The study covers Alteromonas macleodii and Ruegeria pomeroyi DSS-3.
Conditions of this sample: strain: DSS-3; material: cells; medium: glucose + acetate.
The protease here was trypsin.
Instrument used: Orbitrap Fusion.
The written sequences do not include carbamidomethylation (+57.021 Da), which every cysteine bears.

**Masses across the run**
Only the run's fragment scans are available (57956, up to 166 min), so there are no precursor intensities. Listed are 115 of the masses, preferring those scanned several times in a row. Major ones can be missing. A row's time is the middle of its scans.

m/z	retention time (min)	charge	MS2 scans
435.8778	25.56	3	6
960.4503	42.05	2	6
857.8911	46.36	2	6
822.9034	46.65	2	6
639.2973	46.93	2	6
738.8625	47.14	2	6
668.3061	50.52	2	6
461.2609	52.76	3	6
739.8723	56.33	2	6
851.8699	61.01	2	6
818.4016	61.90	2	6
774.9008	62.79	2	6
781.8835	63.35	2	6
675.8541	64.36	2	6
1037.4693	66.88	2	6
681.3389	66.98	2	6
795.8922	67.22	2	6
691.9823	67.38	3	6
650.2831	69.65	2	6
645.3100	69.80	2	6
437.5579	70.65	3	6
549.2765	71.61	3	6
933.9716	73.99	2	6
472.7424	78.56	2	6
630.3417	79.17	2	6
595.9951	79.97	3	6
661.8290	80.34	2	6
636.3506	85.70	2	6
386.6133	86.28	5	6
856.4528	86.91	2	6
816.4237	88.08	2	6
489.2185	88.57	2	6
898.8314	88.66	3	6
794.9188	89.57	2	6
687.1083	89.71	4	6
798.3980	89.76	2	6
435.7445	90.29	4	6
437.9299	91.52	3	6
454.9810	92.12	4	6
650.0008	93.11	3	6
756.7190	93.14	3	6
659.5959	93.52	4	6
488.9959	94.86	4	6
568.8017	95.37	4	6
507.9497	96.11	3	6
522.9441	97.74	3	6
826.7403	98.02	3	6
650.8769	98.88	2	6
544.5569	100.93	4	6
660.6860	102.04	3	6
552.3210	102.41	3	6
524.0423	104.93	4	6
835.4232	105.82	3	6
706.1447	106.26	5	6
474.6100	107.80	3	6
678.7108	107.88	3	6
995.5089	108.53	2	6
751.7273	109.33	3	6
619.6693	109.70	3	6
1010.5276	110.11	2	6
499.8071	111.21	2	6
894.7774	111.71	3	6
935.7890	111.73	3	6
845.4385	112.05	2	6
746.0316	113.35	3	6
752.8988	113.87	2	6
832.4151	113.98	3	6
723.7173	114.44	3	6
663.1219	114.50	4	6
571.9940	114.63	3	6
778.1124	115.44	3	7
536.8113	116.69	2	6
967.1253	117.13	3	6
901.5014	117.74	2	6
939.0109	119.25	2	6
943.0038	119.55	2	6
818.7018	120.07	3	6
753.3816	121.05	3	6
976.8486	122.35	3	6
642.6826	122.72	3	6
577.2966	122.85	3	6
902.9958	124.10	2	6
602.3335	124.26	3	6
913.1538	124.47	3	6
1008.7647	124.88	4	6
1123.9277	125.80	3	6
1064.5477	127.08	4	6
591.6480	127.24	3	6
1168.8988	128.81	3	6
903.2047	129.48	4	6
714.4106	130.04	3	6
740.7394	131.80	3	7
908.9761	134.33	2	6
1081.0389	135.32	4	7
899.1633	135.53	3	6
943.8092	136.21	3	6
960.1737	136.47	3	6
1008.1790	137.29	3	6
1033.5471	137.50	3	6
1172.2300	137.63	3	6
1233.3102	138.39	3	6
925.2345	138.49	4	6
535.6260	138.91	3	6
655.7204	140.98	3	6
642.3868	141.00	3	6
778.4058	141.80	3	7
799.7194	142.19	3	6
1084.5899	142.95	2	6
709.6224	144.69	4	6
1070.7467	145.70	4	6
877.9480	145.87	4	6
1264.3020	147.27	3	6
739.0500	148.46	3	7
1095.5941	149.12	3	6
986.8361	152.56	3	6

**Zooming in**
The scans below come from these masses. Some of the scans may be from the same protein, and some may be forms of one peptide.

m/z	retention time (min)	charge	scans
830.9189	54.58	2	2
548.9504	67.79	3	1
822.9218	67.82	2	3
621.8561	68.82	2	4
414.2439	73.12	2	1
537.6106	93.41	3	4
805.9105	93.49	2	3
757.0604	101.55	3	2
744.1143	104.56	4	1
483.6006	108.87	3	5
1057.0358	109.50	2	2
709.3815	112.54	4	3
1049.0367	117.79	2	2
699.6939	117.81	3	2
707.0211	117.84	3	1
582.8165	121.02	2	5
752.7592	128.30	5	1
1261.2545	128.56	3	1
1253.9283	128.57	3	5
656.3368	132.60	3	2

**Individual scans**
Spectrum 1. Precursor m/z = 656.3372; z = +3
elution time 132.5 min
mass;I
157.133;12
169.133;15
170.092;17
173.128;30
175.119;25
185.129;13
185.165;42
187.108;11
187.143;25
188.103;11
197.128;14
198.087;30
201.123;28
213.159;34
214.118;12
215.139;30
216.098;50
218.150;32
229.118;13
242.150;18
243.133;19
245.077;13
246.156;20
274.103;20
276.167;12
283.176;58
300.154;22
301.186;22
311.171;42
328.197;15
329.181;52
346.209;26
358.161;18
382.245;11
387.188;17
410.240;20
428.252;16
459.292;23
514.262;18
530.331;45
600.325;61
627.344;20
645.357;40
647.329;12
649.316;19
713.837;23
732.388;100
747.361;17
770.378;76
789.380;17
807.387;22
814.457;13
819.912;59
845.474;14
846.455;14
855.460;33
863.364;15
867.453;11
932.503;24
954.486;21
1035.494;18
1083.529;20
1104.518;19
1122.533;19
Peptide: GGTLVLEDVESLSDALQAK with a sodium ion in place of a proton (+21.982 Da); the site is not settled (0.90)
Source protein: C4-dicarboxylate transport transcriptional regulatory protein DctD (dctD-1, Q5LS76)
Fragment annotation: 157.133 -> internal-AL-CO, 185.129 -> internal-AL, 185.165 -> internal-LV-CO, 187.143 -> internal-TL-CO, 188.103 -> a3+, 197.128 -> internal-TL-H2O, 198.087 -> b3-H2O+, 201.123 -> y2-NH3+, 213.159 -> internal-LV, 215.139 -> internal-TL, 216.098 -> b3+, 218.150 -> y2+, 242.150 -> internal-LQ, 243.133 -> internal-LE, 245.077 -> internal-ED, 274.103 -> internal-SDA, 300.154 -> internal-DAL, 301.186 -> a4+, 311.171 -> b4-H2O+, 328.197 -> y3-H2O+, 329.181 -> b4+, 346.209 -> y3+, 358.161 -> internal-LED, 387.188 -> internal-LSDA, 410.240 -> b5-H2O+, 428.252 -> b5+, 459.292 -> y4+, 530.331 -> y5+, 627.344 -> y6-H2O+, 645.357 -> y6+, 649.316 -> y12++, 713.837 -> y13++, 732.388 -> y7+, 770.378 -> y14++, 819.912 -> y15++, 845.474 -> y8+, 867.453 -> y16-H2O++, 932.503 -> y9+, 1035.494 -> b10+, 1083.529 -> y10+, 1104.518 -> b11-H2O+, 1122.533 -> b11+

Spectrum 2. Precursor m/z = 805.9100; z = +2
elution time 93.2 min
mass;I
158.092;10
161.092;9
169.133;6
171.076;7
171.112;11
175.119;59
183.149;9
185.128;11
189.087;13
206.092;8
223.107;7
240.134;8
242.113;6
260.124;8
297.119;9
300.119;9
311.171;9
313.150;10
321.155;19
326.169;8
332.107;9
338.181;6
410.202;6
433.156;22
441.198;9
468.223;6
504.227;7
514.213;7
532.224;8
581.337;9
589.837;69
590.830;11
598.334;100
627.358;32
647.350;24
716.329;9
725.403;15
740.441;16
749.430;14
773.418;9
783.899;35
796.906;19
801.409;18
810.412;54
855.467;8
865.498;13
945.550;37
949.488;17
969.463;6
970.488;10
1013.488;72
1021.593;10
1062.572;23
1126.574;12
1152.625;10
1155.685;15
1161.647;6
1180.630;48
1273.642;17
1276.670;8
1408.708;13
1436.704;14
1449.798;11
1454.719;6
Peptide: TSEDVLRPDLFYR (0.99)
Source protein: C4-dicarboxylate transport transcriptional regulatory protein DctD (dctD-1, Q5LS76)
Fragment annotation: 158.092 -> y1-NH3+, 161.092 -> a2+, 171.076 -> b2-H2O+, 175.119 -> y1+, 189.087 -> b2+, 300.119 -> b3-H2O+, 321.155 -> y2-NH3+, 326.169 -> internal-PDL, 332.107 -> internal-SED, 338.181 -> y2+, 433.156 -> b4+, 468.223 -> y3-NH3+, 504.227 -> a5+, 514.213 -> b5-H2O+, 532.224 -> b5+, 589.837 -> y9++, 598.334 -> y4+, 647.350 -> y10++, 773.418 -> a7+, 796.906 -> prec-H2O++, 801.409 -> b7+, 810.412 -> y6+, 949.488 -> y7-NH3+, 1013.488 -> b9+, 1062.572 -> y8-NH3+, 1126.574 -> b10+, 1161.647 -> y9-NH3+, 1273.642 -> b11+, 1276.670 -> y10-NH3+, 1408.708 -> a12+, 1436.704 -> b12+
Further peaks fit a co-eluting peptide: IASYATAGLDPSIMGVGPIHASRK, 3+, precursor 804.76. Ions: 185.128 -> b2+, 865.498 -> y8+, 1021.593 -> y10+, 1152.625 -> y11+, 1449.798 -> y14+

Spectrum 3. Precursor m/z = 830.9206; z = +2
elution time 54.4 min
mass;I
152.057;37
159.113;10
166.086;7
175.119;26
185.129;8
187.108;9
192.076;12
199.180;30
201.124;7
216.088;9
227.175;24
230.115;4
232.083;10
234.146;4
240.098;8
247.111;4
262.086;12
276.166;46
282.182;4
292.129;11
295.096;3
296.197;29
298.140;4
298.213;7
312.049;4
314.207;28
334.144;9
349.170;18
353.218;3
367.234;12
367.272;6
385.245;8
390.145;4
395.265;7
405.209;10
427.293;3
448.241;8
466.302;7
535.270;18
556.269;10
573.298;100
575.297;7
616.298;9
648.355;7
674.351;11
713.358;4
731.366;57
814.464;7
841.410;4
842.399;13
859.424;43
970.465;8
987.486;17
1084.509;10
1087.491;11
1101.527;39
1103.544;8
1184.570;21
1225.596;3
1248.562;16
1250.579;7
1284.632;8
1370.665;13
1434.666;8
Peptide: LLSVM(+15.99)NQQGTPAETR (0.99)
Source protein: C4-dicarboxylate transport transcriptional regulatory protein DctD (dctD-1, Q5LS76)
Fragment annotation: 159.113 -> internal-SV-CO, 175.119 -> y1+, 187.108 -> internal-SV, 199.180 -> a2+, 201.124 -> internal-LS, 227.175 -> b2+, 247.111 -> internal-VM(+15.99), 262.086 -> internal-M(+15.99)N, 276.166 -> y2+, 296.197 -> b3-H2O+, 298.140 -> internal-PAE, 314.207 -> b3+, 334.144 -> internal-SVM(+15.99), 390.145 -> internal-M(+15.99)NQ, 395.265 -> b4-H2O+, 405.209 -> y3+, 556.269 -> y5-NH3+, 573.298 -> y5+, 674.351 -> b6+, 713.358 -> y7-H2O+, 731.366 -> y7+, 841.410 -> y8-H2O+, 842.399 -> y8-NH3+, 859.424 -> y8+, 970.465 -> b9-NH3+, 987.486 -> b9+, 1084.509 -> y10-NH3+, 1101.527 -> y10+, 1184.570 -> y11-CH4SO+, 1248.562 -> y11+, 1370.665 -> y13-CH4SO+, 1434.666 -> y13+

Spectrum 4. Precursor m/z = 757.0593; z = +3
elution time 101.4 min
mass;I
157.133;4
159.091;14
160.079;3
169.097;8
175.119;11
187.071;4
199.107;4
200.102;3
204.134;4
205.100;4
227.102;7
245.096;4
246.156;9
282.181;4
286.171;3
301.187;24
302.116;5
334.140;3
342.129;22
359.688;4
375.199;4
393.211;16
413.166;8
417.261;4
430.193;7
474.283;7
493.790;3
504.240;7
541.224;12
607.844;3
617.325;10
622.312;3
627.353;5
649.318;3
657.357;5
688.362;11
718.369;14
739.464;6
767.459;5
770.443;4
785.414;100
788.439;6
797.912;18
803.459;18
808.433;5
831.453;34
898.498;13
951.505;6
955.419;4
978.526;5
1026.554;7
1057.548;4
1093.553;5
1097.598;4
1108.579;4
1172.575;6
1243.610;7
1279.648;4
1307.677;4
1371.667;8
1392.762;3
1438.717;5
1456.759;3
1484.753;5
Peptide: RLFGPM(+15.99)IPEDAQLPAIEEAR (0.99)
Source protein: C4-dicarboxylate transport transcriptional regulatory protein DctD (dctD-1, Q5LS76)
Fragment annotation: 169.097 -> internal-PA, 175.119 -> y1+, 187.071 -> internal-DA, 199.107 -> internal-PE-CO, 200.102 -> internal-AQ, 227.102 -> internal-PE, 245.096 -> internal-PM(+15.99), 246.156 -> y2+, 282.181 -> internal-LPA, 286.171 -> b5++, 302.116 -> internal-GPM(+15.99), 342.129 -> internal-PED, 359.688 -> b6++, 375.199 -> y3+, 393.211 -> y7++, 413.166 -> internal-PEDA, 417.261 -> b3+, 474.283 -> b4+, 504.240 -> y4+, 541.224 -> internal-PEDAQ, 617.325 -> y5+, 622.312 -> b11++, 688.362 -> y6+, 718.369 -> b6+, 767.459 -> b7-CH4SO+, 785.414 -> y7+, 803.459 -> a7+, 831.453 -> b7+, 898.498 -> y8+, 1026.554 -> y9+, 1057.548 -> b9+, 1097.598 -> y10+, 1108.579 -> b10-CH4SO+, 1172.575 -> b10+, 1243.610 -> b11+, 1307.677 -> b12-CH4SO+, 1371.667 -> b12+, 1438.717 -> y13+, 1456.759 -> a13+, 1484.753 -> b13+

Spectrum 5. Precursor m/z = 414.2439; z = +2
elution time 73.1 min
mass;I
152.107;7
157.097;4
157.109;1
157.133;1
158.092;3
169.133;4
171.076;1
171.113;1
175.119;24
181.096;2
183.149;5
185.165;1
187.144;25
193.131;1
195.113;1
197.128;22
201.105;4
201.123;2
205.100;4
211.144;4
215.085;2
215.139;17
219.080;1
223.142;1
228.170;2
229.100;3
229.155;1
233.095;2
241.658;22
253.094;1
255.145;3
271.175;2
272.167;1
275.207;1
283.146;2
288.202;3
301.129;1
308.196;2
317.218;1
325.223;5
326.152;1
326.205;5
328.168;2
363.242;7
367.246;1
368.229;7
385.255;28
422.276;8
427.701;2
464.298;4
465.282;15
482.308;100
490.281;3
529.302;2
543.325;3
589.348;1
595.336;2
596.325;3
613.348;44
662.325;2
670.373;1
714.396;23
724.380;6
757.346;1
Peptide: LTMPPLR (0.99)
Source protein: C4-dicarboxylate transport transcriptional regulatory protein DctD (dctD-1, Q5LS76)
Fragment annotation: 157.109 -> y1-H2O+, 158.092 -> y1-NH3+, 175.119 -> y1+, 183.149 -> internal-PL-CO, 187.144 -> a2+, 195.113 -> internal-PP, 197.128 -> b2-H2O+, 201.105 -> internal-MP-CO, 205.100 -> internal-TM-CO, 211.144 -> internal-PL, 215.085 -> internal-TM-H2O, 215.139 -> b2+, 229.100 -> internal-MP, 233.095 -> internal-TM, 241.658 -> y4++, 271.175 -> y2-NH3+, 288.202 -> y2+, 308.196 -> internal-PPL, 326.152 -> internal-MPP, 328.168 -> b3-H2O+, 367.246 -> y3-H2O+, 368.229 -> y3-NH3+, 385.255 -> y3+, 464.298 -> y4-H2O+, 465.282 -> y4-NH3+, 482.308 -> y4+, 596.325 -> y5-NH3+, 613.348 -> y5+, 714.396 -> y6+

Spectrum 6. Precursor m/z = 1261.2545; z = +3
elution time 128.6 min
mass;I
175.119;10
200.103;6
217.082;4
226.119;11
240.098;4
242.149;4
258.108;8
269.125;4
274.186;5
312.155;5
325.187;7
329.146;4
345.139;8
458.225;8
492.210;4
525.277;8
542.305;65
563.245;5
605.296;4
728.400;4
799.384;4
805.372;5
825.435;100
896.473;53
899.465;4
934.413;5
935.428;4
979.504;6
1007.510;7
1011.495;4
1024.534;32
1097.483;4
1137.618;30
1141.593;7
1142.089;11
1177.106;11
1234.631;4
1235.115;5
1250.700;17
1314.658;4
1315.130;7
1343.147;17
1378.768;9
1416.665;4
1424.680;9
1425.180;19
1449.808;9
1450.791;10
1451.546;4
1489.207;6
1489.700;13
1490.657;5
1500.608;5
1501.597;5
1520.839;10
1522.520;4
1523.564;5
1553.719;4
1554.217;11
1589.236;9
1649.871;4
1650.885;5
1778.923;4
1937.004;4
Peptide: no reliable match

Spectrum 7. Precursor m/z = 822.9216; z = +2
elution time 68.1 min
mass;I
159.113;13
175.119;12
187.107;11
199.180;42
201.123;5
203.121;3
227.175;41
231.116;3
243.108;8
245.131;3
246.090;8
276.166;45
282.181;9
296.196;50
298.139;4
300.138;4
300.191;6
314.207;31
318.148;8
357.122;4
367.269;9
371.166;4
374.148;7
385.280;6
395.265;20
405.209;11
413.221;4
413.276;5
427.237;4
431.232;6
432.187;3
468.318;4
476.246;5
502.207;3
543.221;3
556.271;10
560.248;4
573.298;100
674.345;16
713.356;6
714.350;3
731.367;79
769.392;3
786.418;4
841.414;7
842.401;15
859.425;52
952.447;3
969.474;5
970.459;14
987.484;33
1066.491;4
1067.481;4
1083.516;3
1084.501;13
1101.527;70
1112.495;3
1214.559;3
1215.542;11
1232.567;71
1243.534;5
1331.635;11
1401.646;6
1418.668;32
Relative to scan 3, this peptide measures about 16.00 Da lighter. Recurring here: that scan's b3+, y1+, y2+, y3+, y5+, y7+, y8+ and y10+. Moved by the same mass: that scan's y11+ to 1232.567, y13+ to 1418.668.
Peptide: LLSVMNQQGTPAETR (0.99)
Source protein: C4-dicarboxylate transport transcriptional regulatory protein DctD (dctD-1, Q5LS76)
Fragment annotation: 159.113 -> internal-SV-CO, 175.119 -> y1+, 187.107 -> internal-SV, 199.180 -> a2+, 201.123 -> internal-LS, 203.121 -> internal-VM-CO, 227.175 -> b2+, 231.116 -> internal-VM, 243.108 -> internal-NQ, 246.090 -> internal-MN, 276.166 -> y2+, 282.181 -> internal-LSV-H2O, 296.196 -> b3-H2O+, 298.139 -> internal-PAE, 300.138 -> internal-SVM-H2O, 300.191 -> internal-LSV, 314.207 -> b3+, 318.148 -> internal-SVM, 371.166 -> internal-NQQ, 374.148 -> internal-MNQ, 385.280 -> a4+, 395.265 -> b4-H2O+, 405.209 -> y3+, 413.276 -> b4+, 431.232 -> internal-LSVM, 432.187 -> internal-SVMN, 476.246 -> y4+, 502.207 -> internal-MNQQ, 556.271 -> y5-NH3+, 573.298 -> y5+, 674.345 -> y6+, 713.356 -> y7-H2O+, 731.367 -> y7+, 769.392 -> b7-NH3+, 786.418 -> b7+, 841.414 -> y8-H2O+, 842.401 -> y8-NH3+, 859.425 -> y8+, 969.474 -> y9-H2O+, 970.459 -> y9-NH3+, 987.484 -> y9+, 1083.516 -> y10-H2O+, 1084.501 -> y10-NH3+, 1101.527 -> y10+, 1214.559 -> y11-H2O+, 1215.542 -> y11-NH3+, 1232.567 -> y11+, 1331.635 -> y12+, 1401.646 -> y13-NH3+, 1418.668 -> y13+

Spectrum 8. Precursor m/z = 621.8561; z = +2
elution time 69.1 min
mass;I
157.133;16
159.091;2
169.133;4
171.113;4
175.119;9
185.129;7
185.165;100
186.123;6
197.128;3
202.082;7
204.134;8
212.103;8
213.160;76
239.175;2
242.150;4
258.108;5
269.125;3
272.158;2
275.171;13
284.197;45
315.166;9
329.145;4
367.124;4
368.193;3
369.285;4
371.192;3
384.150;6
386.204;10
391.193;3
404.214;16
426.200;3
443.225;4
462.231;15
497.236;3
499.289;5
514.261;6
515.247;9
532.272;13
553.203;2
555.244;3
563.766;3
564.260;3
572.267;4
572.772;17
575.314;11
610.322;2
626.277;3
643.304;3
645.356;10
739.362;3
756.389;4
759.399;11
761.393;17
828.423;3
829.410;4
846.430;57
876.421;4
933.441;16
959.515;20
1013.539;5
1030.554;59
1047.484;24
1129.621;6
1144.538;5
Peptide: IVAISNLQEAGK (0.99)
Source protein: C4-dicarboxylate transport transcriptional regulatory protein DctD (dctD-1, Q5LS76)
Fragment annotation: 157.133 -> internal-AI-CO, 171.113 -> internal-VA, 185.129 -> internal-AI, 185.165 -> a2+, 186.123 -> y2-H2O+, 202.082 -> internal-SN, 204.134 -> y2+, 213.160 -> b2+, 242.150 -> internal-LQ, 258.108 -> internal-QE, 272.158 -> internal-AIS, 275.171 -> y3+, 284.197 -> b3+, 315.166 -> internal-ISN, 329.145 -> internal-QEA, 371.192 -> internal-LQE, 386.204 -> y4-H2O+, 404.214 -> y4+, 443.225 -> internal-SNLQ, 514.261 -> y5-H2O+, 515.247 -> y5-NH3+, 532.272 -> y5+, 645.356 -> y6+, 759.399 -> y7+, 828.423 -> y8-H2O+, 829.410 -> y8-NH3+, 846.430 -> y8+, 959.515 -> y9+, 1030.554 -> y10+, 1129.621 -> y11+
Further peaks fit a co-eluting peptide: VPNGDWIATDR, 2+, precursor 622.31. Ions: 175.119 -> y1+, 197.128 -> b2+, 368.193 -> b4+, 391.193 -> y3+, 462.231 -> y4+, 575.314 -> y5+, 761.393 -> y6+, 876.421 -> y7+, 933.441 -> y8+, 1047.484 -> y9+, 1144.538 -> y10+

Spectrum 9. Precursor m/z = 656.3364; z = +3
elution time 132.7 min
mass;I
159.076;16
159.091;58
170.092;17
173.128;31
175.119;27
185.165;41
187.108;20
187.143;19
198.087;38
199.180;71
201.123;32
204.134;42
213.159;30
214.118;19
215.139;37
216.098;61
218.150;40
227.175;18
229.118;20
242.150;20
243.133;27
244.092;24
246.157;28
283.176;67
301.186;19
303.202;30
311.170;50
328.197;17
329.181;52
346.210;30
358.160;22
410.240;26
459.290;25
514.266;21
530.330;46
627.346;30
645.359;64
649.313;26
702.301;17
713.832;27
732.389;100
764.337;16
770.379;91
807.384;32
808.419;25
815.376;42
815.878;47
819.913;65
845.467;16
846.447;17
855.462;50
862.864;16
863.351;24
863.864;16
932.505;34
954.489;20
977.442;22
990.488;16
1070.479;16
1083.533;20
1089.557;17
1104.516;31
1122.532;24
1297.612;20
Same precursor as scan 1 and at about the same time. Shared peaks include that scan's y7+, y8+, y9+, y10+, y12++, y13++, y14++ and y15++.
Peptide: GGTLVLEDVESLSDALQAK, carrying a sodium ion in place of a proton (+21.982 Da) at an undetermined site (0.90)
Source protein: C4-dicarboxylate transport transcriptional regulatory protein DctD (dctD-1, Q5LS76)
Fragment annotation: 159.076 -> internal-GT, 185.165 -> internal-LV-CO, 187.143 -> internal-TL-CO, 198.087 -> b3-H2O+, 201.123 -> y2-NH3+, 213.159 -> internal-LV, 215.139 -> internal-TL, 216.098 -> b3+, 218.150 -> y2+, 242.150 -> internal-LQ, 243.133 -> internal-LE, 301.186 -> a4+, 311.170 -> b4-H2O+, 328.197 -> y3-H2O+, 329.181 -> b4+, 346.210 -> y3+, 358.160 -> internal-LED, 410.240 -> b5-H2O+, 459.290 -> y4+, 530.330 -> y5+, 627.346 -> y6-H2O+, 645.359 -> y6+, 649.313 -> y12++, 713.832 -> y13++, 732.389 -> y7+, 770.379 -> y14++, 819.913 -> y15++, 845.467 -> y8+, 932.505 -> y9+, 1083.533 -> y10+, 1104.516 -> b11-H2O+, 1122.532 -> b11+, 1297.612 -> y12+

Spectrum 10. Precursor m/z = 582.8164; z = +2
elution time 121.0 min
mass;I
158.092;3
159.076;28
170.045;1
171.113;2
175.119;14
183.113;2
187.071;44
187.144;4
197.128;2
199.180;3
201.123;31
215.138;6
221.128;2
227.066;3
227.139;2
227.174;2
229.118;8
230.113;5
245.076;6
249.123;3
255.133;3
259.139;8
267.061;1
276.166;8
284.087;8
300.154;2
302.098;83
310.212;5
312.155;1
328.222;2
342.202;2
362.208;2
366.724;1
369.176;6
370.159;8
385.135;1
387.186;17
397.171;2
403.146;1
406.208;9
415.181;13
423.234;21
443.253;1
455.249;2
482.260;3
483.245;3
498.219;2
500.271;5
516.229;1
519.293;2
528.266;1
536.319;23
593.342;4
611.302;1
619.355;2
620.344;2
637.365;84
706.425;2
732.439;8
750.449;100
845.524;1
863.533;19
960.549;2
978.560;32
Peptide: GEDILTLFTR (0.99)
Source protein: C4-dicarboxylate transport transcriptional regulatory protein DctD (dctD-1, Q5LS76)
Fragment annotation: 158.092 -> y1-NH3+, 159.076 -> a2+, 175.119 -> y1+, 187.071 -> b2+, 187.144 -> internal-LT-CO, 197.128 -> internal-LT-H2O, 199.180 -> internal-IL-CO, 201.123 -> internal-DI-CO, 215.138 -> internal-LT, 221.128 -> internal-FT-CO, 227.066 -> internal-ED-H2O, 227.174 -> internal-IL, 229.118 -> internal-DI, 245.076 -> internal-ED, 249.123 -> internal-FT, 259.139 -> y2-NH3+, 276.166 -> y2+, 284.087 -> b3-H2O+, 302.098 -> b3+, 310.212 -> internal-ILT-H2O, 328.222 -> internal-ILT, 342.202 -> internal-DIL, 362.208 -> internal-TLF, 366.724 -> y6-H2O++, 387.186 -> a4+, 397.171 -> b4-H2O+, 406.208 -> y3-NH3+, 415.181 -> b4+, 423.234 -> y3+, 443.253 -> internal-DILT, 500.271 -> a5+, 519.293 -> y4-NH3+, 528.266 -> b5+, 536.319 -> y4+, 611.302 -> b6-H2O+, 619.355 -> y5-H2O+, 620.344 -> y5-NH3+, 637.365 -> y5+, 732.439 -> y6-H2O+, 750.449 -> y6+, 845.524 -> y7-H2O+, 863.533 -> y7+, 960.549 -> y8-H2O+, 978.560 -> y8+

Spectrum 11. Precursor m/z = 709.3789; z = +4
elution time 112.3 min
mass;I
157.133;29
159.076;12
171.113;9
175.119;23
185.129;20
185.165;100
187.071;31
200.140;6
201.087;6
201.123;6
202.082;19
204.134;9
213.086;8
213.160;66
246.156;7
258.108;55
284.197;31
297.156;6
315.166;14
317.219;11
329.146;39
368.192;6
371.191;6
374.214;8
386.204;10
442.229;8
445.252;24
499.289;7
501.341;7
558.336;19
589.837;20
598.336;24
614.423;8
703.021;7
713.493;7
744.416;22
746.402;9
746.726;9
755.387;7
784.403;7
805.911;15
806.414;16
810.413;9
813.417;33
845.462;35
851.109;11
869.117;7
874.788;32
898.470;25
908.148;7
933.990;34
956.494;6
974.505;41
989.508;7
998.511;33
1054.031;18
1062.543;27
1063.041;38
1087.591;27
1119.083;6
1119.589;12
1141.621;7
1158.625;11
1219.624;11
Relative to scan 2, the neutral mass is about 1223.68 Da heavier. Shared peaks include scan 2's y1+, y4+, y6+ and y9++.
Peptide: IVAISNLQEAGKTSEDVLRPDLFYR (0.99)
Source protein: C4-dicarboxylate transport transcriptional regulatory protein DctD (dctD-1, Q5LS76)
Fragment annotation: 157.133 -> internal-AI-CO, 171.113 -> internal-VA, 175.119 -> y1+, 185.129 -> internal-AI, 185.165 -> a2+, 201.087 -> internal-EA, 201.123 -> internal-IS, 202.082 -> internal-SN, 213.086 -> internal-PD, 213.160 -> b2+, 284.197 -> b3+, 297.156 -> internal-ISN-H2O, 315.166 -> internal-ISN, 371.191 -> internal-LQE, 386.204 -> internal-AISN, 589.837 -> y9++, 598.336 -> y4+, 746.402 -> b21+++, 755.387 -> y12++, 784.403 -> y20+++, 805.911 -> y13++, 806.414 -> y13++ isotope, 810.413 -> y6+, 813.417 -> y21+++, 851.109 -> y22+++, 874.788 -> y23+++, 898.470 -> y15++, 933.990 -> y16++, 989.508 -> y17-H2O++, 998.511 -> y17++, 1054.031 -> y18-NH3++, 1062.543 -> y18++, 1063.041 -> y18++ isotope, 1119.083 -> b21++, 1119.589 -> b21++ isotope, 1219.624 -> y21++
Further peaks fit a co-eluting peptide: DAAALETWIAQAR, 2+, precursor 708.37. Ions: 187.071 -> b2+, 246.156 -> y2+, 258.108 -> b3+, 329.146 -> b4+, 374.214 -> y3+, 442.229 -> b5+, 445.252 -> y4+, 558.336 -> y5+, 744.416 -> y6+, 845.462 -> y7+, 974.505 -> y8+, 1087.591 -> y9+, 1158.625 -> y10+

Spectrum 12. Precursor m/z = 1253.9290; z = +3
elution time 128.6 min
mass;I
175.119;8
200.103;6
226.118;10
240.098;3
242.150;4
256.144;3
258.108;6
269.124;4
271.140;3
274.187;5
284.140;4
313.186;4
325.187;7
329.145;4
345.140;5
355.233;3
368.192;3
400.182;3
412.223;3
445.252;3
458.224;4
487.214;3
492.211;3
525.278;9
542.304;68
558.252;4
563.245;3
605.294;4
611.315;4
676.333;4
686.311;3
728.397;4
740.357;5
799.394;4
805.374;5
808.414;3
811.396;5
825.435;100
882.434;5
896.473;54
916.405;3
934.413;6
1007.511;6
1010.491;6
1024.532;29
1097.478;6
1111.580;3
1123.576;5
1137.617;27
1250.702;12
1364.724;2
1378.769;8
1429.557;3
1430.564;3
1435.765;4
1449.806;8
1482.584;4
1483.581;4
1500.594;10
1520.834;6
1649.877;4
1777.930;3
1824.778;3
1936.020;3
Peptide: LSEQFAEEYGCDAPQVSAQEAAQLLQAPWPGNVR (0.99)
Source protein: C4-dicarboxylate transport transcriptional regulatory protein DctD (dctD-1, Q5LS76)
Fragment annotation: 175.119 -> y1+, 200.103 -> internal-AQ, 226.118 -> internal-PQ, 240.098 -> internal-EQ-H2O, 242.150 -> internal-QL, 256.144 -> internal-PW-CO, 258.108 -> internal-EQ, 269.124 -> internal-PGN, 271.140 -> internal-AAQ, 274.187 -> y2+, 284.140 -> internal-PW, 313.186 -> internal-AQL, 325.187 -> internal-PQV, 329.145 -> internal-AQE, 345.140 -> internal-SEQ, 355.233 -> internal-QLL, 368.192 -> internal-PGNV, 400.182 -> internal-AQEA, 445.252 -> y4+, 458.224 -> b4+, 492.211 -> internal-SEQF, 525.278 -> y5-NH3+, 542.304 -> y5+, 605.294 -> b5+, 611.315 -> internal-PQVSAQ, 676.333 -> b6+, 805.374 -> b7+, 808.414 -> y7-NH3+, 825.435 -> y7+, 896.473 -> y8+, 916.405 -> b8-H2O+, 934.413 -> b8+, 1007.511 -> y9-NH3+, 1024.532 -> y9+, 1097.478 -> b9+, 1137.617 -> y10+, 1250.702 -> y11+, 1378.769 -> y12+, 1429.557 -> b12+, 1430.564 -> b12+ isotope, 1449.806 -> y13+, 1482.584 -> b13-H2O+, 1483.581 -> b13-NH3+, 1500.594 -> b13+, 1520.834 -> y14+, 1649.877 -> y15+, 1777.930 -> y16+, 1824.778 -> b16+, 1936.020 -> y18+

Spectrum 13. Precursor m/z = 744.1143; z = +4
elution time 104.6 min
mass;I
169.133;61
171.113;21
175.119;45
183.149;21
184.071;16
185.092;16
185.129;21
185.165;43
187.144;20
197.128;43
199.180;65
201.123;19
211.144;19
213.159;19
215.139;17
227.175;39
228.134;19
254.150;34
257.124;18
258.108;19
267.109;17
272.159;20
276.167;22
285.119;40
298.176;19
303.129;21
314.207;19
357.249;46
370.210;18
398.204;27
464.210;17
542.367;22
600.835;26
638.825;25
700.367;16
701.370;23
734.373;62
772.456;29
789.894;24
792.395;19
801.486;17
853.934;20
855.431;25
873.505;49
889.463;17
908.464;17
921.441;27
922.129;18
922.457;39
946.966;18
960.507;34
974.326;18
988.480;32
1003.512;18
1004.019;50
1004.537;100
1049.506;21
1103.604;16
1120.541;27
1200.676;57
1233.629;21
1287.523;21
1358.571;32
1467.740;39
Peptide: GSGTIASLLMSDHEDMQPVMTTEGKPLK (0.90)
Source protein: C4-dicarboxylate transport transcriptional regulatory protein DctD (dctD-1, Q5LS76)
Fragment annotation: 184.071 -> b3-H2O+, 254.150 -> internal-GTI-H2O, 272.159 -> internal-GTI, 285.119 -> b4-H2O+, 303.129 -> b4+, 357.249 -> y3+, 398.204 -> b5-H2O+, 542.367 -> y5+, 600.835 -> y11++, 772.456 -> y7+, 873.505 -> y8+, 1004.537 -> y9+, 1103.604 -> y10+, 1200.676 -> y11+
Further peaks fit a co-eluting peptide: LISPLIEPHLAQGGLMVSSDR, 3+, precursor 745.07. Ions: 175.119 -> y1+, 227.175 -> b2+, 314.207 -> b3+, 464.210 -> y4+, 921.441 -> y9+, 1049.506 -> y10+, 1120.541 -> y11+, 1233.629 -> y12+, 1467.740 -> y14+

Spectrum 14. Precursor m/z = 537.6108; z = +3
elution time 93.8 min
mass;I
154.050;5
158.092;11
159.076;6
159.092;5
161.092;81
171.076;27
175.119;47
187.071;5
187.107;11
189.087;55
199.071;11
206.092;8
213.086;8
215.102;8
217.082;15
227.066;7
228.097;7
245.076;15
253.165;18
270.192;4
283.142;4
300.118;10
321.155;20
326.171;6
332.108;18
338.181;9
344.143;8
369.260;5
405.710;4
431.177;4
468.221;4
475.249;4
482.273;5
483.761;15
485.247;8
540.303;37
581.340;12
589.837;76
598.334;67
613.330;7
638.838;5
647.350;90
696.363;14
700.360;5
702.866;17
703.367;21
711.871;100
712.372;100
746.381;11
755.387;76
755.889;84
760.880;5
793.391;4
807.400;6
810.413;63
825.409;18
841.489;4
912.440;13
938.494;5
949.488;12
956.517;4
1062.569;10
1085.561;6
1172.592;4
Same neutral mass as scan 2, at another charge. Recurring here: that scan's b2+, y1+, y2+, y4+, y6+, y9++ and y10++.
Peptide: TSEDVLRPDLFYR (0.99)
Source protein: C4-dicarboxylate transport transcriptional regulatory protein DctD (dctD-1, Q5LS76)
Fragment annotation: 158.092 -> y1-NH3+, 161.092 -> a2+, 171.076 -> b2-H2O+, 175.119 -> y1+, 187.107 -> internal-DV-CO, 189.087 -> b2+, 199.071 -> internal-SE-H2O, 213.086 -> internal-PD, 215.102 -> internal-DV, 217.082 -> internal-SE, 227.066 -> internal-ED-H2O, 245.076 -> internal-ED, 270.192 -> internal-LR, 300.118 -> b3-H2O+, 321.155 -> y2-NH3+, 326.171 -> internal-PDL, 332.108 -> internal-SED, 338.181 -> y2+, 344.143 -> internal-EDV, 369.260 -> internal-VLR, 405.710 -> y6++, 431.177 -> internal-SEDV, 468.221 -> y3-NH3+, 475.249 -> y7-NH3++, 482.273 -> internal-LRPD, 483.761 -> y7++, 485.247 -> y3+, 540.303 -> y8++, 589.837 -> y9++, 598.334 -> y4+, 638.838 -> y10-NH3++, 647.350 -> y10++, 702.866 -> y11-H2O++, 703.367 -> y11-H2O++ isotope, 711.871 -> y11++, 712.372 -> y11++ isotope, 746.381 -> y12-H2O++, 755.387 -> y12++, 755.889 -> y12++ isotope, 793.391 -> y6-NH3+, 810.413 -> y6+, 949.488 -> y7-NH3+, 1062.569 -> y8-NH3+

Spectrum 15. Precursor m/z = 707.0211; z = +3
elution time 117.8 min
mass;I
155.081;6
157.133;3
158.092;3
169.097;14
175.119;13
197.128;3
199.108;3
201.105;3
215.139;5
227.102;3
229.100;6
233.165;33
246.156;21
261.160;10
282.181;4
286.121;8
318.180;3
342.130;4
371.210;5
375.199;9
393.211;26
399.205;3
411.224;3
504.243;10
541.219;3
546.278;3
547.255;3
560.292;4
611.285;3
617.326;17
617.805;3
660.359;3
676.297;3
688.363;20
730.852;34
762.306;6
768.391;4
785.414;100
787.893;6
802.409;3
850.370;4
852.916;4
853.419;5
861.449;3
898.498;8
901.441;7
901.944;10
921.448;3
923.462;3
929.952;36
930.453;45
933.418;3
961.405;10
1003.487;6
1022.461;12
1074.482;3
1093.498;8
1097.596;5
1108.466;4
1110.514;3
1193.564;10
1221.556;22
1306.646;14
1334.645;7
Against scan 4, this peptide measures about 150.11 Da lighter. The peaks in common include scan 4's y3+, y4+, y5+, y6+, y7+, y7++, y8+ and y10+. Shifted by that mass: scan 4's b10+ to 1022.461 (b9+ here), b11+ to 1093.498 (b10+ here), b12+ to 1221.556 (b11+ here), b13+ to 1334.645 (b12+ here).
Peptide: LFGPMIPEDAQLPAIEEAR and a sodium ion in place of a proton (+21.982 Da), position not fixed by the fragments (0.90)
Source protein: C4-dicarboxylate transport transcriptional regulatory protein DctD (dctD-1, Q5LS76)
Fragment annotation: 155.081 -> internal-GP, 158.092 -> y1-NH3+, 169.097 -> internal-PA, 175.119 -> y1+, 199.108 -> internal-PE-CO, 201.105 -> internal-PM-CO, 227.102 -> internal-PE, 229.100 -> internal-PM, 233.165 -> a2+, 246.156 -> y2+, 261.160 -> b2+, 282.181 -> internal-LPA, 286.121 -> internal-GPM, 318.180 -> b3+, 375.199 -> y3+, 393.211 -> y7++, 399.205 -> internal-GPMI, 411.224 -> internal-PAIE, 504.243 -> y4+, 546.278 -> b5+, 617.326 -> y5+, 617.805 -> y11++, 688.363 -> y6+, 730.852 -> y13++, 768.391 -> y7-NH3+, 785.414 -> y7+, 852.916 -> y15++, 853.419 -> y15++ isotope, 898.498 -> y8+, 901.441 -> y16++, 901.944 -> y16++ isotope, 921.448 -> y17-NH3++, 929.952 -> y17++, 930.453 -> y17++ isotope, 1003.487 -> y18++, 1022.461 -> b9+, 1093.498 -> b10+, 1097.596 -> y10+, 1193.564 -> a11+, 1221.556 -> b11+, 1306.646 -> a12+, 1334.645 -> b12+

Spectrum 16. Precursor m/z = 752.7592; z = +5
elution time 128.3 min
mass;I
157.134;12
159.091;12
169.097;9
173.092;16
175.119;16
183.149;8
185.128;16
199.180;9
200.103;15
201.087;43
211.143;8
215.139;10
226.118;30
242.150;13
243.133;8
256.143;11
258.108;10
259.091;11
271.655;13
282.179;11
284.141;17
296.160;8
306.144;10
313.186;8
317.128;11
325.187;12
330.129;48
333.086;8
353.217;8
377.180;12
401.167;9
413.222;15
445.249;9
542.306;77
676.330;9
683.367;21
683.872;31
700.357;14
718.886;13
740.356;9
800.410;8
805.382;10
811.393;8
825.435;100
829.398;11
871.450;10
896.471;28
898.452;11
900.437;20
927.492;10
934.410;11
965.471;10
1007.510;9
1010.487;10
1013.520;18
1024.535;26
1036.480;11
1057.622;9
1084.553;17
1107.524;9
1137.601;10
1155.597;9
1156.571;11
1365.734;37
Same neutral mass as scan 12, in a different charge state and at about the same time. Shared peaks include that scan's b8+, y1+, y4+, y5+, y7+, y8+, y9+ and y10+.
Peptide: LSEQFAEEYGCDAPQVSAQEAAQLLQAPWPGNVR (0.90)
Source protein: C4-dicarboxylate transport transcriptional regulatory protein DctD (dctD-1, Q5LS76)
Fragment annotation: 159.091 -> imm W, 175.119 -> y1+, 271.655 -> y5++, 313.186 -> internal-AQL, 325.187 -> internal-PQV, 333.086 -> internal-GCD, 413.222 -> y7++, 445.249 -> y4+, 542.306 -> y5+, 676.330 -> b6+, 805.382 -> b7+, 825.435 -> y7+, 896.471 -> y8+, 934.410 -> b8+, 1007.510 -> y9-NH3+, 1024.535 -> y9+, 1137.601 -> y10+
Further peaks fit a co-eluting peptide: AEEIAAAYAPLAALAEGVHMTR, 3+, precursor 752.38. Ions: 201.087 -> b2+, 330.129 -> b3+, 700.357 -> y6+, 829.398 -> y7+, 900.437 -> y8+, 1013.520 -> y9+, 1084.553 -> y10+, 1155.597 -> y11+, 1365.734 -> y13+

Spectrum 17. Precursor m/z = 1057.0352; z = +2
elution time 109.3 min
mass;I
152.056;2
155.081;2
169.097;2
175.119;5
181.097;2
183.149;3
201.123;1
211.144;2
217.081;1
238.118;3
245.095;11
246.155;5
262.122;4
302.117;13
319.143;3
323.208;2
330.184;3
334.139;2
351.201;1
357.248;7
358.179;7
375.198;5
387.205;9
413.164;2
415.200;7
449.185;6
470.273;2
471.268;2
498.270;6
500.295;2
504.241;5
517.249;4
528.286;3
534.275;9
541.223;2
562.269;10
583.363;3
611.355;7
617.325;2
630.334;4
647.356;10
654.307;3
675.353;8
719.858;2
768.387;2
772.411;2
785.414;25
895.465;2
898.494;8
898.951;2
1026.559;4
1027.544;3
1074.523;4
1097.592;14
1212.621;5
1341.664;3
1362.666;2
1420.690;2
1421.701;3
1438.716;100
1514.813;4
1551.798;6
Relative to scan 4, the neutral mass is about 156.10 Da lighter. The peaks in common include that scan's y3+, y4+, y5+, y7+, y8+, y9+, y10+ and y13+. Moved by the same mass: scan 4's b6+ to 562.269 (b5+ here), b7+ to 675.353 (b6+ here).
Peptide: LFGPM(+15.99)IPEDAQLPAIEEAR (0.99)
Source protein: C4-dicarboxylate transport transcriptional regulatory protein DctD (dctD-1, Q5LS76)
Fragment annotation: 155.081 -> internal-GP, 169.097 -> internal-PA, 175.119 -> y1+, 183.149 -> internal-IP-CO, 211.144 -> internal-IP, 245.095 -> internal-PM(+15.99), 246.155 -> y2+, 302.117 -> internal-GPM(+15.99), 358.179 -> internal-PM(+15.99)I, 375.198 -> y3+, 413.164 -> internal-PEDA, 415.200 -> internal-GPM(+15.99)I, 449.185 -> internal-FGPM(+15.99), 498.270 -> b5-CH4SO+, 504.241 -> y4+, 534.275 -> a5+, 541.223 -> internal-PEDAQ, 562.269 -> b5+, 611.355 -> b6-CH4SO+, 617.325 -> y5+, 647.356 -> a6+, 654.307 -> internal-PEDAQL, 675.353 -> b6+, 719.858 -> y13++, 768.387 -> y7-NH3+, 772.411 -> b7+, 785.414 -> y7+, 898.494 -> y8+, 1026.559 -> y9+, 1097.592 -> y10+, 1212.621 -> y11+, 1341.664 -> y12+, 1421.701 -> y13-NH3+, 1438.716 -> y13+, 1551.798 -> y14+

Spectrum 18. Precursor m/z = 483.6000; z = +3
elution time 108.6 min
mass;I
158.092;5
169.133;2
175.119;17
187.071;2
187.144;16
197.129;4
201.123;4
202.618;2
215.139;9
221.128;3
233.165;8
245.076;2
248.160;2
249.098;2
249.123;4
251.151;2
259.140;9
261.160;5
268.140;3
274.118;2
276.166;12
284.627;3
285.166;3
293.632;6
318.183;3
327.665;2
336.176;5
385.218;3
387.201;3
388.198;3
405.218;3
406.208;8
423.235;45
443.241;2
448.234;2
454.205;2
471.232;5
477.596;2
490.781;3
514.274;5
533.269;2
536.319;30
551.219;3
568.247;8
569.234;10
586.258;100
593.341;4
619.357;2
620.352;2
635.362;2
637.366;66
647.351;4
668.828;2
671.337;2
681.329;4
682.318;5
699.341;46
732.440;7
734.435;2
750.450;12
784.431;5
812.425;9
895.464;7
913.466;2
Compared with scan 10, the neutral mass is about 284.16 Da heavier. Recurring here: that scan's y1+, y2+, y3+, y4+, y5+ and y6+. Moved by the same mass: scan 10's b2+ to 471.232 (b4+ here), b3+ to 586.258 (b5+ here), b4+ to 699.341 (b6+ here), b5+ to 812.425 (b7+ here).
Peptide: QRGEDILTLFTR (0.99)
Source protein: C4-dicarboxylate transport transcriptional regulatory protein DctD (dctD-1, Q5LS76)
Fragment annotation: 158.092 -> y1-NH3+, 175.119 -> y1+, 187.071 -> internal-GE, 187.144 -> internal-LT-CO, 197.129 -> internal-LT-H2O, 215.139 -> internal-LT, 221.128 -> internal-FT-CO, 245.076 -> internal-ED, 249.123 -> internal-FT, 259.140 -> y2-NH3+, 268.140 -> b2-NH3+, 276.166 -> y2+, 284.627 -> b5-H2O++, 285.166 -> b2+, 293.632 -> b5++, 406.208 -> y3-NH3+, 423.235 -> y3+, 448.234 -> b8-H2O++, 454.205 -> b4-NH3+, 471.232 -> b4+, 477.596 -> prec-H2O+++, 536.319 -> y4+, 568.247 -> b5-H2O+, 569.234 -> b5-NH3+, 586.258 -> b5+, 619.357 -> y5-H2O+, 637.366 -> y5+, 681.329 -> b6-H2O+, 682.318 -> b6-NH3+, 699.341 -> b6+, 732.440 -> y6-H2O+, 750.450 -> y6+, 784.431 -> a7+, 812.425 -> b7+, 895.464 -> b8-H2O+, 913.466 -> b8+
Further peaks fit a co-eluting peptide: IFGSIDEVQHALDAGEVHLHTK, 5+, precursor 484.05. Ions: 248.160 -> y2+, 261.160 -> b2+, 318.183 -> b3+, 385.218 -> y3+, 635.362 -> y5+, 734.435 -> y6+

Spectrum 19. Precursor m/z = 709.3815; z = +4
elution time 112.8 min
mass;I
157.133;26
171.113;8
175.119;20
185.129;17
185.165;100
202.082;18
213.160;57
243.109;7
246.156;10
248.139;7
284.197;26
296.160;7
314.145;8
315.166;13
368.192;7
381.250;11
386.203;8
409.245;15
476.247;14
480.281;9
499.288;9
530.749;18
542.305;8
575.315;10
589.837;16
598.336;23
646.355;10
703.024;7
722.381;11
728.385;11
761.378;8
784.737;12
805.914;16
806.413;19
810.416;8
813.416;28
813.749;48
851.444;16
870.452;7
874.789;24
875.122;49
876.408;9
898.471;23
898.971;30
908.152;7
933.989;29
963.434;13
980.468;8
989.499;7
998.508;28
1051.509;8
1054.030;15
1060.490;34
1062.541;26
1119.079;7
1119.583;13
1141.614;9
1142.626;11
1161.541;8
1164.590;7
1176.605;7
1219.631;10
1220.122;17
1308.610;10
The same precursor as scan 11. Recurring here: scan 11's y9++, y13++, y15++, y16++, y17++, y18++, y21+++ and y23+++.
Peptide: IVAISNLQEAGKTSEDVLRPDLFYR (0.99)
Source protein: C4-dicarboxylate transport transcriptional regulatory protein DctD (dctD-1, Q5LS76)
Fragment annotation: 157.133 -> internal-AI-CO, 171.113 -> internal-VA, 175.119 -> y1+, 185.129 -> internal-AI, 185.165 -> a2+, 202.082 -> internal-SN, 213.160 -> b2+, 284.197 -> b3+, 315.166 -> internal-ISN, 386.203 -> internal-AISN, 589.837 -> y9++, 598.336 -> y4+, 805.914 -> y13++, 806.413 -> y13++ isotope, 810.416 -> y6+, 813.416 -> y21+++, 813.749 -> y21+++ isotope, 874.789 -> y23+++, 875.122 -> y23+++ isotope, 898.471 -> y15++, 898.971 -> y15++ isotope, 933.989 -> y16++, 989.499 -> y17-H2O++, 998.508 -> y17++, 1054.030 -> y18-NH3++, 1062.541 -> y18++

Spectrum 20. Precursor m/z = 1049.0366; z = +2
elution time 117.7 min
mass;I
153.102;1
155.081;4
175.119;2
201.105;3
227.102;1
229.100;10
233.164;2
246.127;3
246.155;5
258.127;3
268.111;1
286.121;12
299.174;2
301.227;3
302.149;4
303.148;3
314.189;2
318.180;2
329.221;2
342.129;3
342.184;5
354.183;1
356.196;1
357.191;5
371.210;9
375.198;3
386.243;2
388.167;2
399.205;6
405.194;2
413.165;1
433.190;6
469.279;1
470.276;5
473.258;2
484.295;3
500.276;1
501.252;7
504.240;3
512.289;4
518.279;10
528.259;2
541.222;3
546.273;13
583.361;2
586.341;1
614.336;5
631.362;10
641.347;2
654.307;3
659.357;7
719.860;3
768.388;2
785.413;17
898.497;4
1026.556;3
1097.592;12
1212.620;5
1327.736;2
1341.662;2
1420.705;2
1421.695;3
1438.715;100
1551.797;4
Compared with scan 17, the neutral mass is about 16.00 Da lighter. Shared peaks include scan 17's y8+, y9+, y10+, y11+, y12+, y13+, y13++ and y14+. Moved by the same mass: that scan's b5+ to 546.273, b6+ to 659.357.
Peptide: LFGPMIPEDAQLPAIEEAR (0.99)
Source protein: C4-dicarboxylate transport transcriptional regulatory protein DctD (dctD-1, Q5LS76)
Fragment annotation: 155.081 -> internal-GP, 175.119 -> y1+, 201.105 -> internal-PM-CO, 227.102 -> internal-PE, 229.100 -> internal-PM, 233.164 -> a2+, 246.155 -> y2+, 286.121 -> internal-GPM, 302.149 -> internal-FGP, 318.180 -> b3+, 342.129 -> internal-PED, 342.184 -> internal-PMI, 357.191 -> y3-H2O+, 375.198 -> y3+, 399.205 -> internal-GPMI, 413.165 -> internal-PEDA, 433.190 -> internal-FGPM, 504.240 -> y4+, 518.279 -> a5+, 528.259 -> b5-H2O+, 541.222 -> internal-PEDAQ, 546.273 -> b5+, 631.362 -> a6+, 641.347 -> b6-H2O+, 654.307 -> internal-PEDAQL, 659.357 -> b6+, 719.860 -> y13++, 768.388 -> y7-NH3+, 785.413 -> y7+, 898.497 -> y8+, 1026.556 -> y9+, 1097.592 -> y10+, 1212.620 -> y11+, 1341.662 -> y12+, 1420.705 -> y13-H2O+, 1421.695 -> y13-NH3+, 1438.715 -> y13+, 1551.797 -> y14+

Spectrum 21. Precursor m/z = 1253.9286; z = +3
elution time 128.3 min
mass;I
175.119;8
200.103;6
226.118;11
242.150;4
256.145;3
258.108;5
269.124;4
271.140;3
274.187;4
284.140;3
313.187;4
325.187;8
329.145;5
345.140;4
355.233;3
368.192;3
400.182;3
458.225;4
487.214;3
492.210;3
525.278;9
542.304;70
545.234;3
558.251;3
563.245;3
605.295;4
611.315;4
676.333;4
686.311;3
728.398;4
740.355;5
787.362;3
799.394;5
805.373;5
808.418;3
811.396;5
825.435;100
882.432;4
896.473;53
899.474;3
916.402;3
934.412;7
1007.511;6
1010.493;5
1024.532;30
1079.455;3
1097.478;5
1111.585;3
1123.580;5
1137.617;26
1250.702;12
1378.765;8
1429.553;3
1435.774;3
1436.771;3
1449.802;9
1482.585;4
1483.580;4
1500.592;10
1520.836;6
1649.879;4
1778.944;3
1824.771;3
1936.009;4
The same precursor as scan 12 and at about the same time. The peaks in common include scan 12's y9+, y10+, y11+, y12+, y13+, y14+, y15+ and y18+.
Peptide: LSEQFAEEYGCDAPQVSAQEAAQLLQAPWPGNVR (0.99)
Source protein: C4-dicarboxylate transport transcriptional regulatory protein DctD (dctD-1, Q5LS76)
Fragment annotation: 175.119 -> y1+, 200.103 -> internal-AQ, 226.118 -> internal-PQ, 242.150 -> internal-QL, 256.145 -> internal-PW-CO, 258.108 -> internal-EQ, 269.124 -> internal-PGN, 271.140 -> internal-AAQ, 274.187 -> y2+, 284.140 -> internal-PW, 313.187 -> internal-AQL, 325.187 -> internal-PQV, 329.145 -> internal-AQE, 345.140 -> internal-SEQ, 355.233 -> internal-QLL, 368.192 -> internal-PGNV, 400.182 -> internal-AQEA, 458.225 -> b4+, 492.210 -> internal-SEQF, 525.278 -> y5-NH3+, 542.304 -> y5+, 605.295 -> b5+, 611.315 -> internal-PQVSAQ, 676.333 -> b6+, 787.362 -> b7-H2O+, 805.373 -> b7+, 808.418 -> y7-NH3+, 825.435 -> y7+, 896.473 -> y8+, 916.402 -> b8-H2O+, 934.412 -> b8+, 1007.511 -> y9-NH3+, 1024.532 -> y9+, 1097.478 -> b9+, 1137.617 -> y10+, 1250.702 -> y11+, 1378.765 -> y12+, 1429.553 -> b12+, 1449.802 -> y13+, 1482.585 -> b13-H2O+, 1483.580 -> b13-NH3+, 1500.592 -> b13+, 1520.836 -> y14+, 1649.879 -> y15+, 1824.771 -> b16+, 1936.009 -> y18+

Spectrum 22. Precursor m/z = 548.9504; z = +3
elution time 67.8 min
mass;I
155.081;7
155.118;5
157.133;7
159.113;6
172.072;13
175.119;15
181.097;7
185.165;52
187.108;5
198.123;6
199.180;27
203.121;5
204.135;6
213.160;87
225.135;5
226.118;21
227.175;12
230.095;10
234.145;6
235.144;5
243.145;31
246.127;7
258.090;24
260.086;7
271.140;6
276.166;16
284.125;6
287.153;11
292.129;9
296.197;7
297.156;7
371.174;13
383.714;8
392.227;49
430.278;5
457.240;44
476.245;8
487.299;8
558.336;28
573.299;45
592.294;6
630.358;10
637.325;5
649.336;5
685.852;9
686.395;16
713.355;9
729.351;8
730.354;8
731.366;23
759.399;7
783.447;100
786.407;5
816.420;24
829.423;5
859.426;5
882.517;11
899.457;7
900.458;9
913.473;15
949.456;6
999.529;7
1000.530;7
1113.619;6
The same neutral mass as scan 7, at another charge and at about the same time. Recurring here: scan 7's b2+, y1+, y2+, y4+, y5+, y7+ and y8+.
Peptide: LLSVMNQQGTPAETR (0.99)
Source protein: C4-dicarboxylate transport transcriptional regulatory protein DctD (dctD-1, Q5LS76)
Fragment annotation: 175.119 -> y1+, 199.180 -> a2+, 227.175 -> b2+, 276.166 -> y2+, 287.153 -> y5++, 296.197 -> b3-H2O+, 476.245 -> y4+, 573.299 -> y5+, 713.355 -> y7-H2O+, 731.366 -> y7+, 859.426 -> y8+

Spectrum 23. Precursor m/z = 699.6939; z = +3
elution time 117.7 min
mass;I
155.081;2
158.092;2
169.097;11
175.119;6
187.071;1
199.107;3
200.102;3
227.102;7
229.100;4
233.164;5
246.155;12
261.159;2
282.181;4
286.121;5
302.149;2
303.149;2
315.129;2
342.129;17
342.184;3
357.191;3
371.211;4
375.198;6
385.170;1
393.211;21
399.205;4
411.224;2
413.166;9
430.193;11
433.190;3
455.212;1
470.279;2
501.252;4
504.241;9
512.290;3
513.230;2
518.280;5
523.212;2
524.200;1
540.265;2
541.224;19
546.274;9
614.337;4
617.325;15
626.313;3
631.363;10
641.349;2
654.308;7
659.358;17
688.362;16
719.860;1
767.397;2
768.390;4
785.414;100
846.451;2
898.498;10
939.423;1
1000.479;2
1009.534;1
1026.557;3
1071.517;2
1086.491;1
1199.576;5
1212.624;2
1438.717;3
The same neutral mass as scan 20, at another charge and at about the same time. Recurring here: scan 20's y3+, y4+, y7+, y8+, y9+, y11+, y13+ and y13++.
Peptide: LFGPMIPEDAQLPAIEEAR (0.99)
Source protein: C4-dicarboxylate transport transcriptional regulatory protein DctD (dctD-1, Q5LS76)
Fragment annotation: 155.081 -> internal-GP, 158.092 -> y1-NH3+, 169.097 -> internal-PA, 175.119 -> y1+, 187.071 -> internal-DA, 199.107 -> internal-PE-CO, 200.102 -> internal-AQ, 227.102 -> internal-PE, 229.100 -> internal-PM, 233.164 -> a2+, 246.155 -> y2+, 261.159 -> b2+, 282.181 -> internal-LPA, 286.121 -> internal-GPM, 302.149 -> internal-FGP, 315.129 -> internal-DAQ, 342.129 -> internal-PED, 342.184 -> internal-PMI, 357.191 -> y3-H2O+, 375.198 -> y3+, 393.211 -> y7++, 399.205 -> internal-GPMI, 411.224 -> internal-PAIE, 413.166 -> internal-PEDA, 433.190 -> internal-FGPM, 455.212 -> internal-IPED, 504.241 -> y4+, 518.280 -> a5+, 540.265 -> internal-PAIEE, 541.224 -> internal-PEDAQ, 546.274 -> b5+, 617.325 -> y5+, 631.363 -> a6+, 641.349 -> b6-H2O+, 654.308 -> internal-PEDAQL, 659.358 -> b6+, 688.362 -> y6+, 719.860 -> y13++, 767.397 -> y7-H2O+, 768.390 -> y7-NH3+, 785.414 -> y7+, 898.498 -> y8+, 1000.479 -> b9+, 1009.534 -> y9-NH3+, 1026.557 -> y9+, 1071.517 -> b10+, 1199.576 -> b11+, 1212.624 -> y11+, 1438.717 -> y13+

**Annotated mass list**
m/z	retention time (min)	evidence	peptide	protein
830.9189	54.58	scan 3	LLSVM(+15.99)NQQGTPAETR	dctD-1
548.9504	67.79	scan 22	LLSVMNQQGTPAETR	dctD-1
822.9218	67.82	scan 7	LLSVMNQQGTPAETR	dctD-1
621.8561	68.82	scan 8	IVAISNLQEAGK	dctD-1
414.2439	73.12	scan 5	LTMPPLR	dctD-1
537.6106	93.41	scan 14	TSEDVLRPDLFYR	dctD-1
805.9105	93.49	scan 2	TSEDVLRPDLFYR	dctD-1
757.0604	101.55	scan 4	RLFGPM(+15.99)IPEDAQLPAIEEAR	dctD-1
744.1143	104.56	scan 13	GSGTIASLLMSDHEDMQPVMTTEGKPLK	dctD-1
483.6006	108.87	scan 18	QRGEDILTLFTR	dctD-1
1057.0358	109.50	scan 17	LFGPM(+15.99)IPEDAQLPAIEEAR	dctD-1
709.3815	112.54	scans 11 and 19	IVAISNLQEAGKTSEDVLRPDLFYR	dctD-1
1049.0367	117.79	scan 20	LFGPMIPEDAQLPAIEEAR	dctD-1
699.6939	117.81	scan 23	LFGPMIPEDAQLPAIEEAR	dctD-1
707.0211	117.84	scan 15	LFGPMIPEDAQLPAIEEAR + a sodium ion in place of a proton (+21.982 Da) (site open)	dctD-1
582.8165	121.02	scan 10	GEDILTLFTR	dctD-1
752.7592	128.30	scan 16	LSEQFAEEYGCDAPQVSAQEAAQLLQAPWPGNVR	dctD-1
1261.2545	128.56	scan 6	no label	-
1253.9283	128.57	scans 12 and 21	LSEQFAEEYGCDAPQVSAQEAAQLLQAPWPGNVR	dctD-1
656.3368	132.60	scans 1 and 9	GGTLVLEDVESLSDALQAK with a sodium ion in place of a proton (+21.982 Da); the site is not settled	dctD-1

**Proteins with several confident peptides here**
- Scans 1, 2, 3, 4, 5, 7, 8, 9, 10, 11, 12, 13, 14, 15, 16, 17, 18, 19, 20, 21, 22 and 23: 12 peptides of C4-dicarboxylate transport transcriptional regulatory protein DctD (dctD-1, Q5LS76). These scans cover residues 214-292, 298-350 and 366-393 of its 444 residues.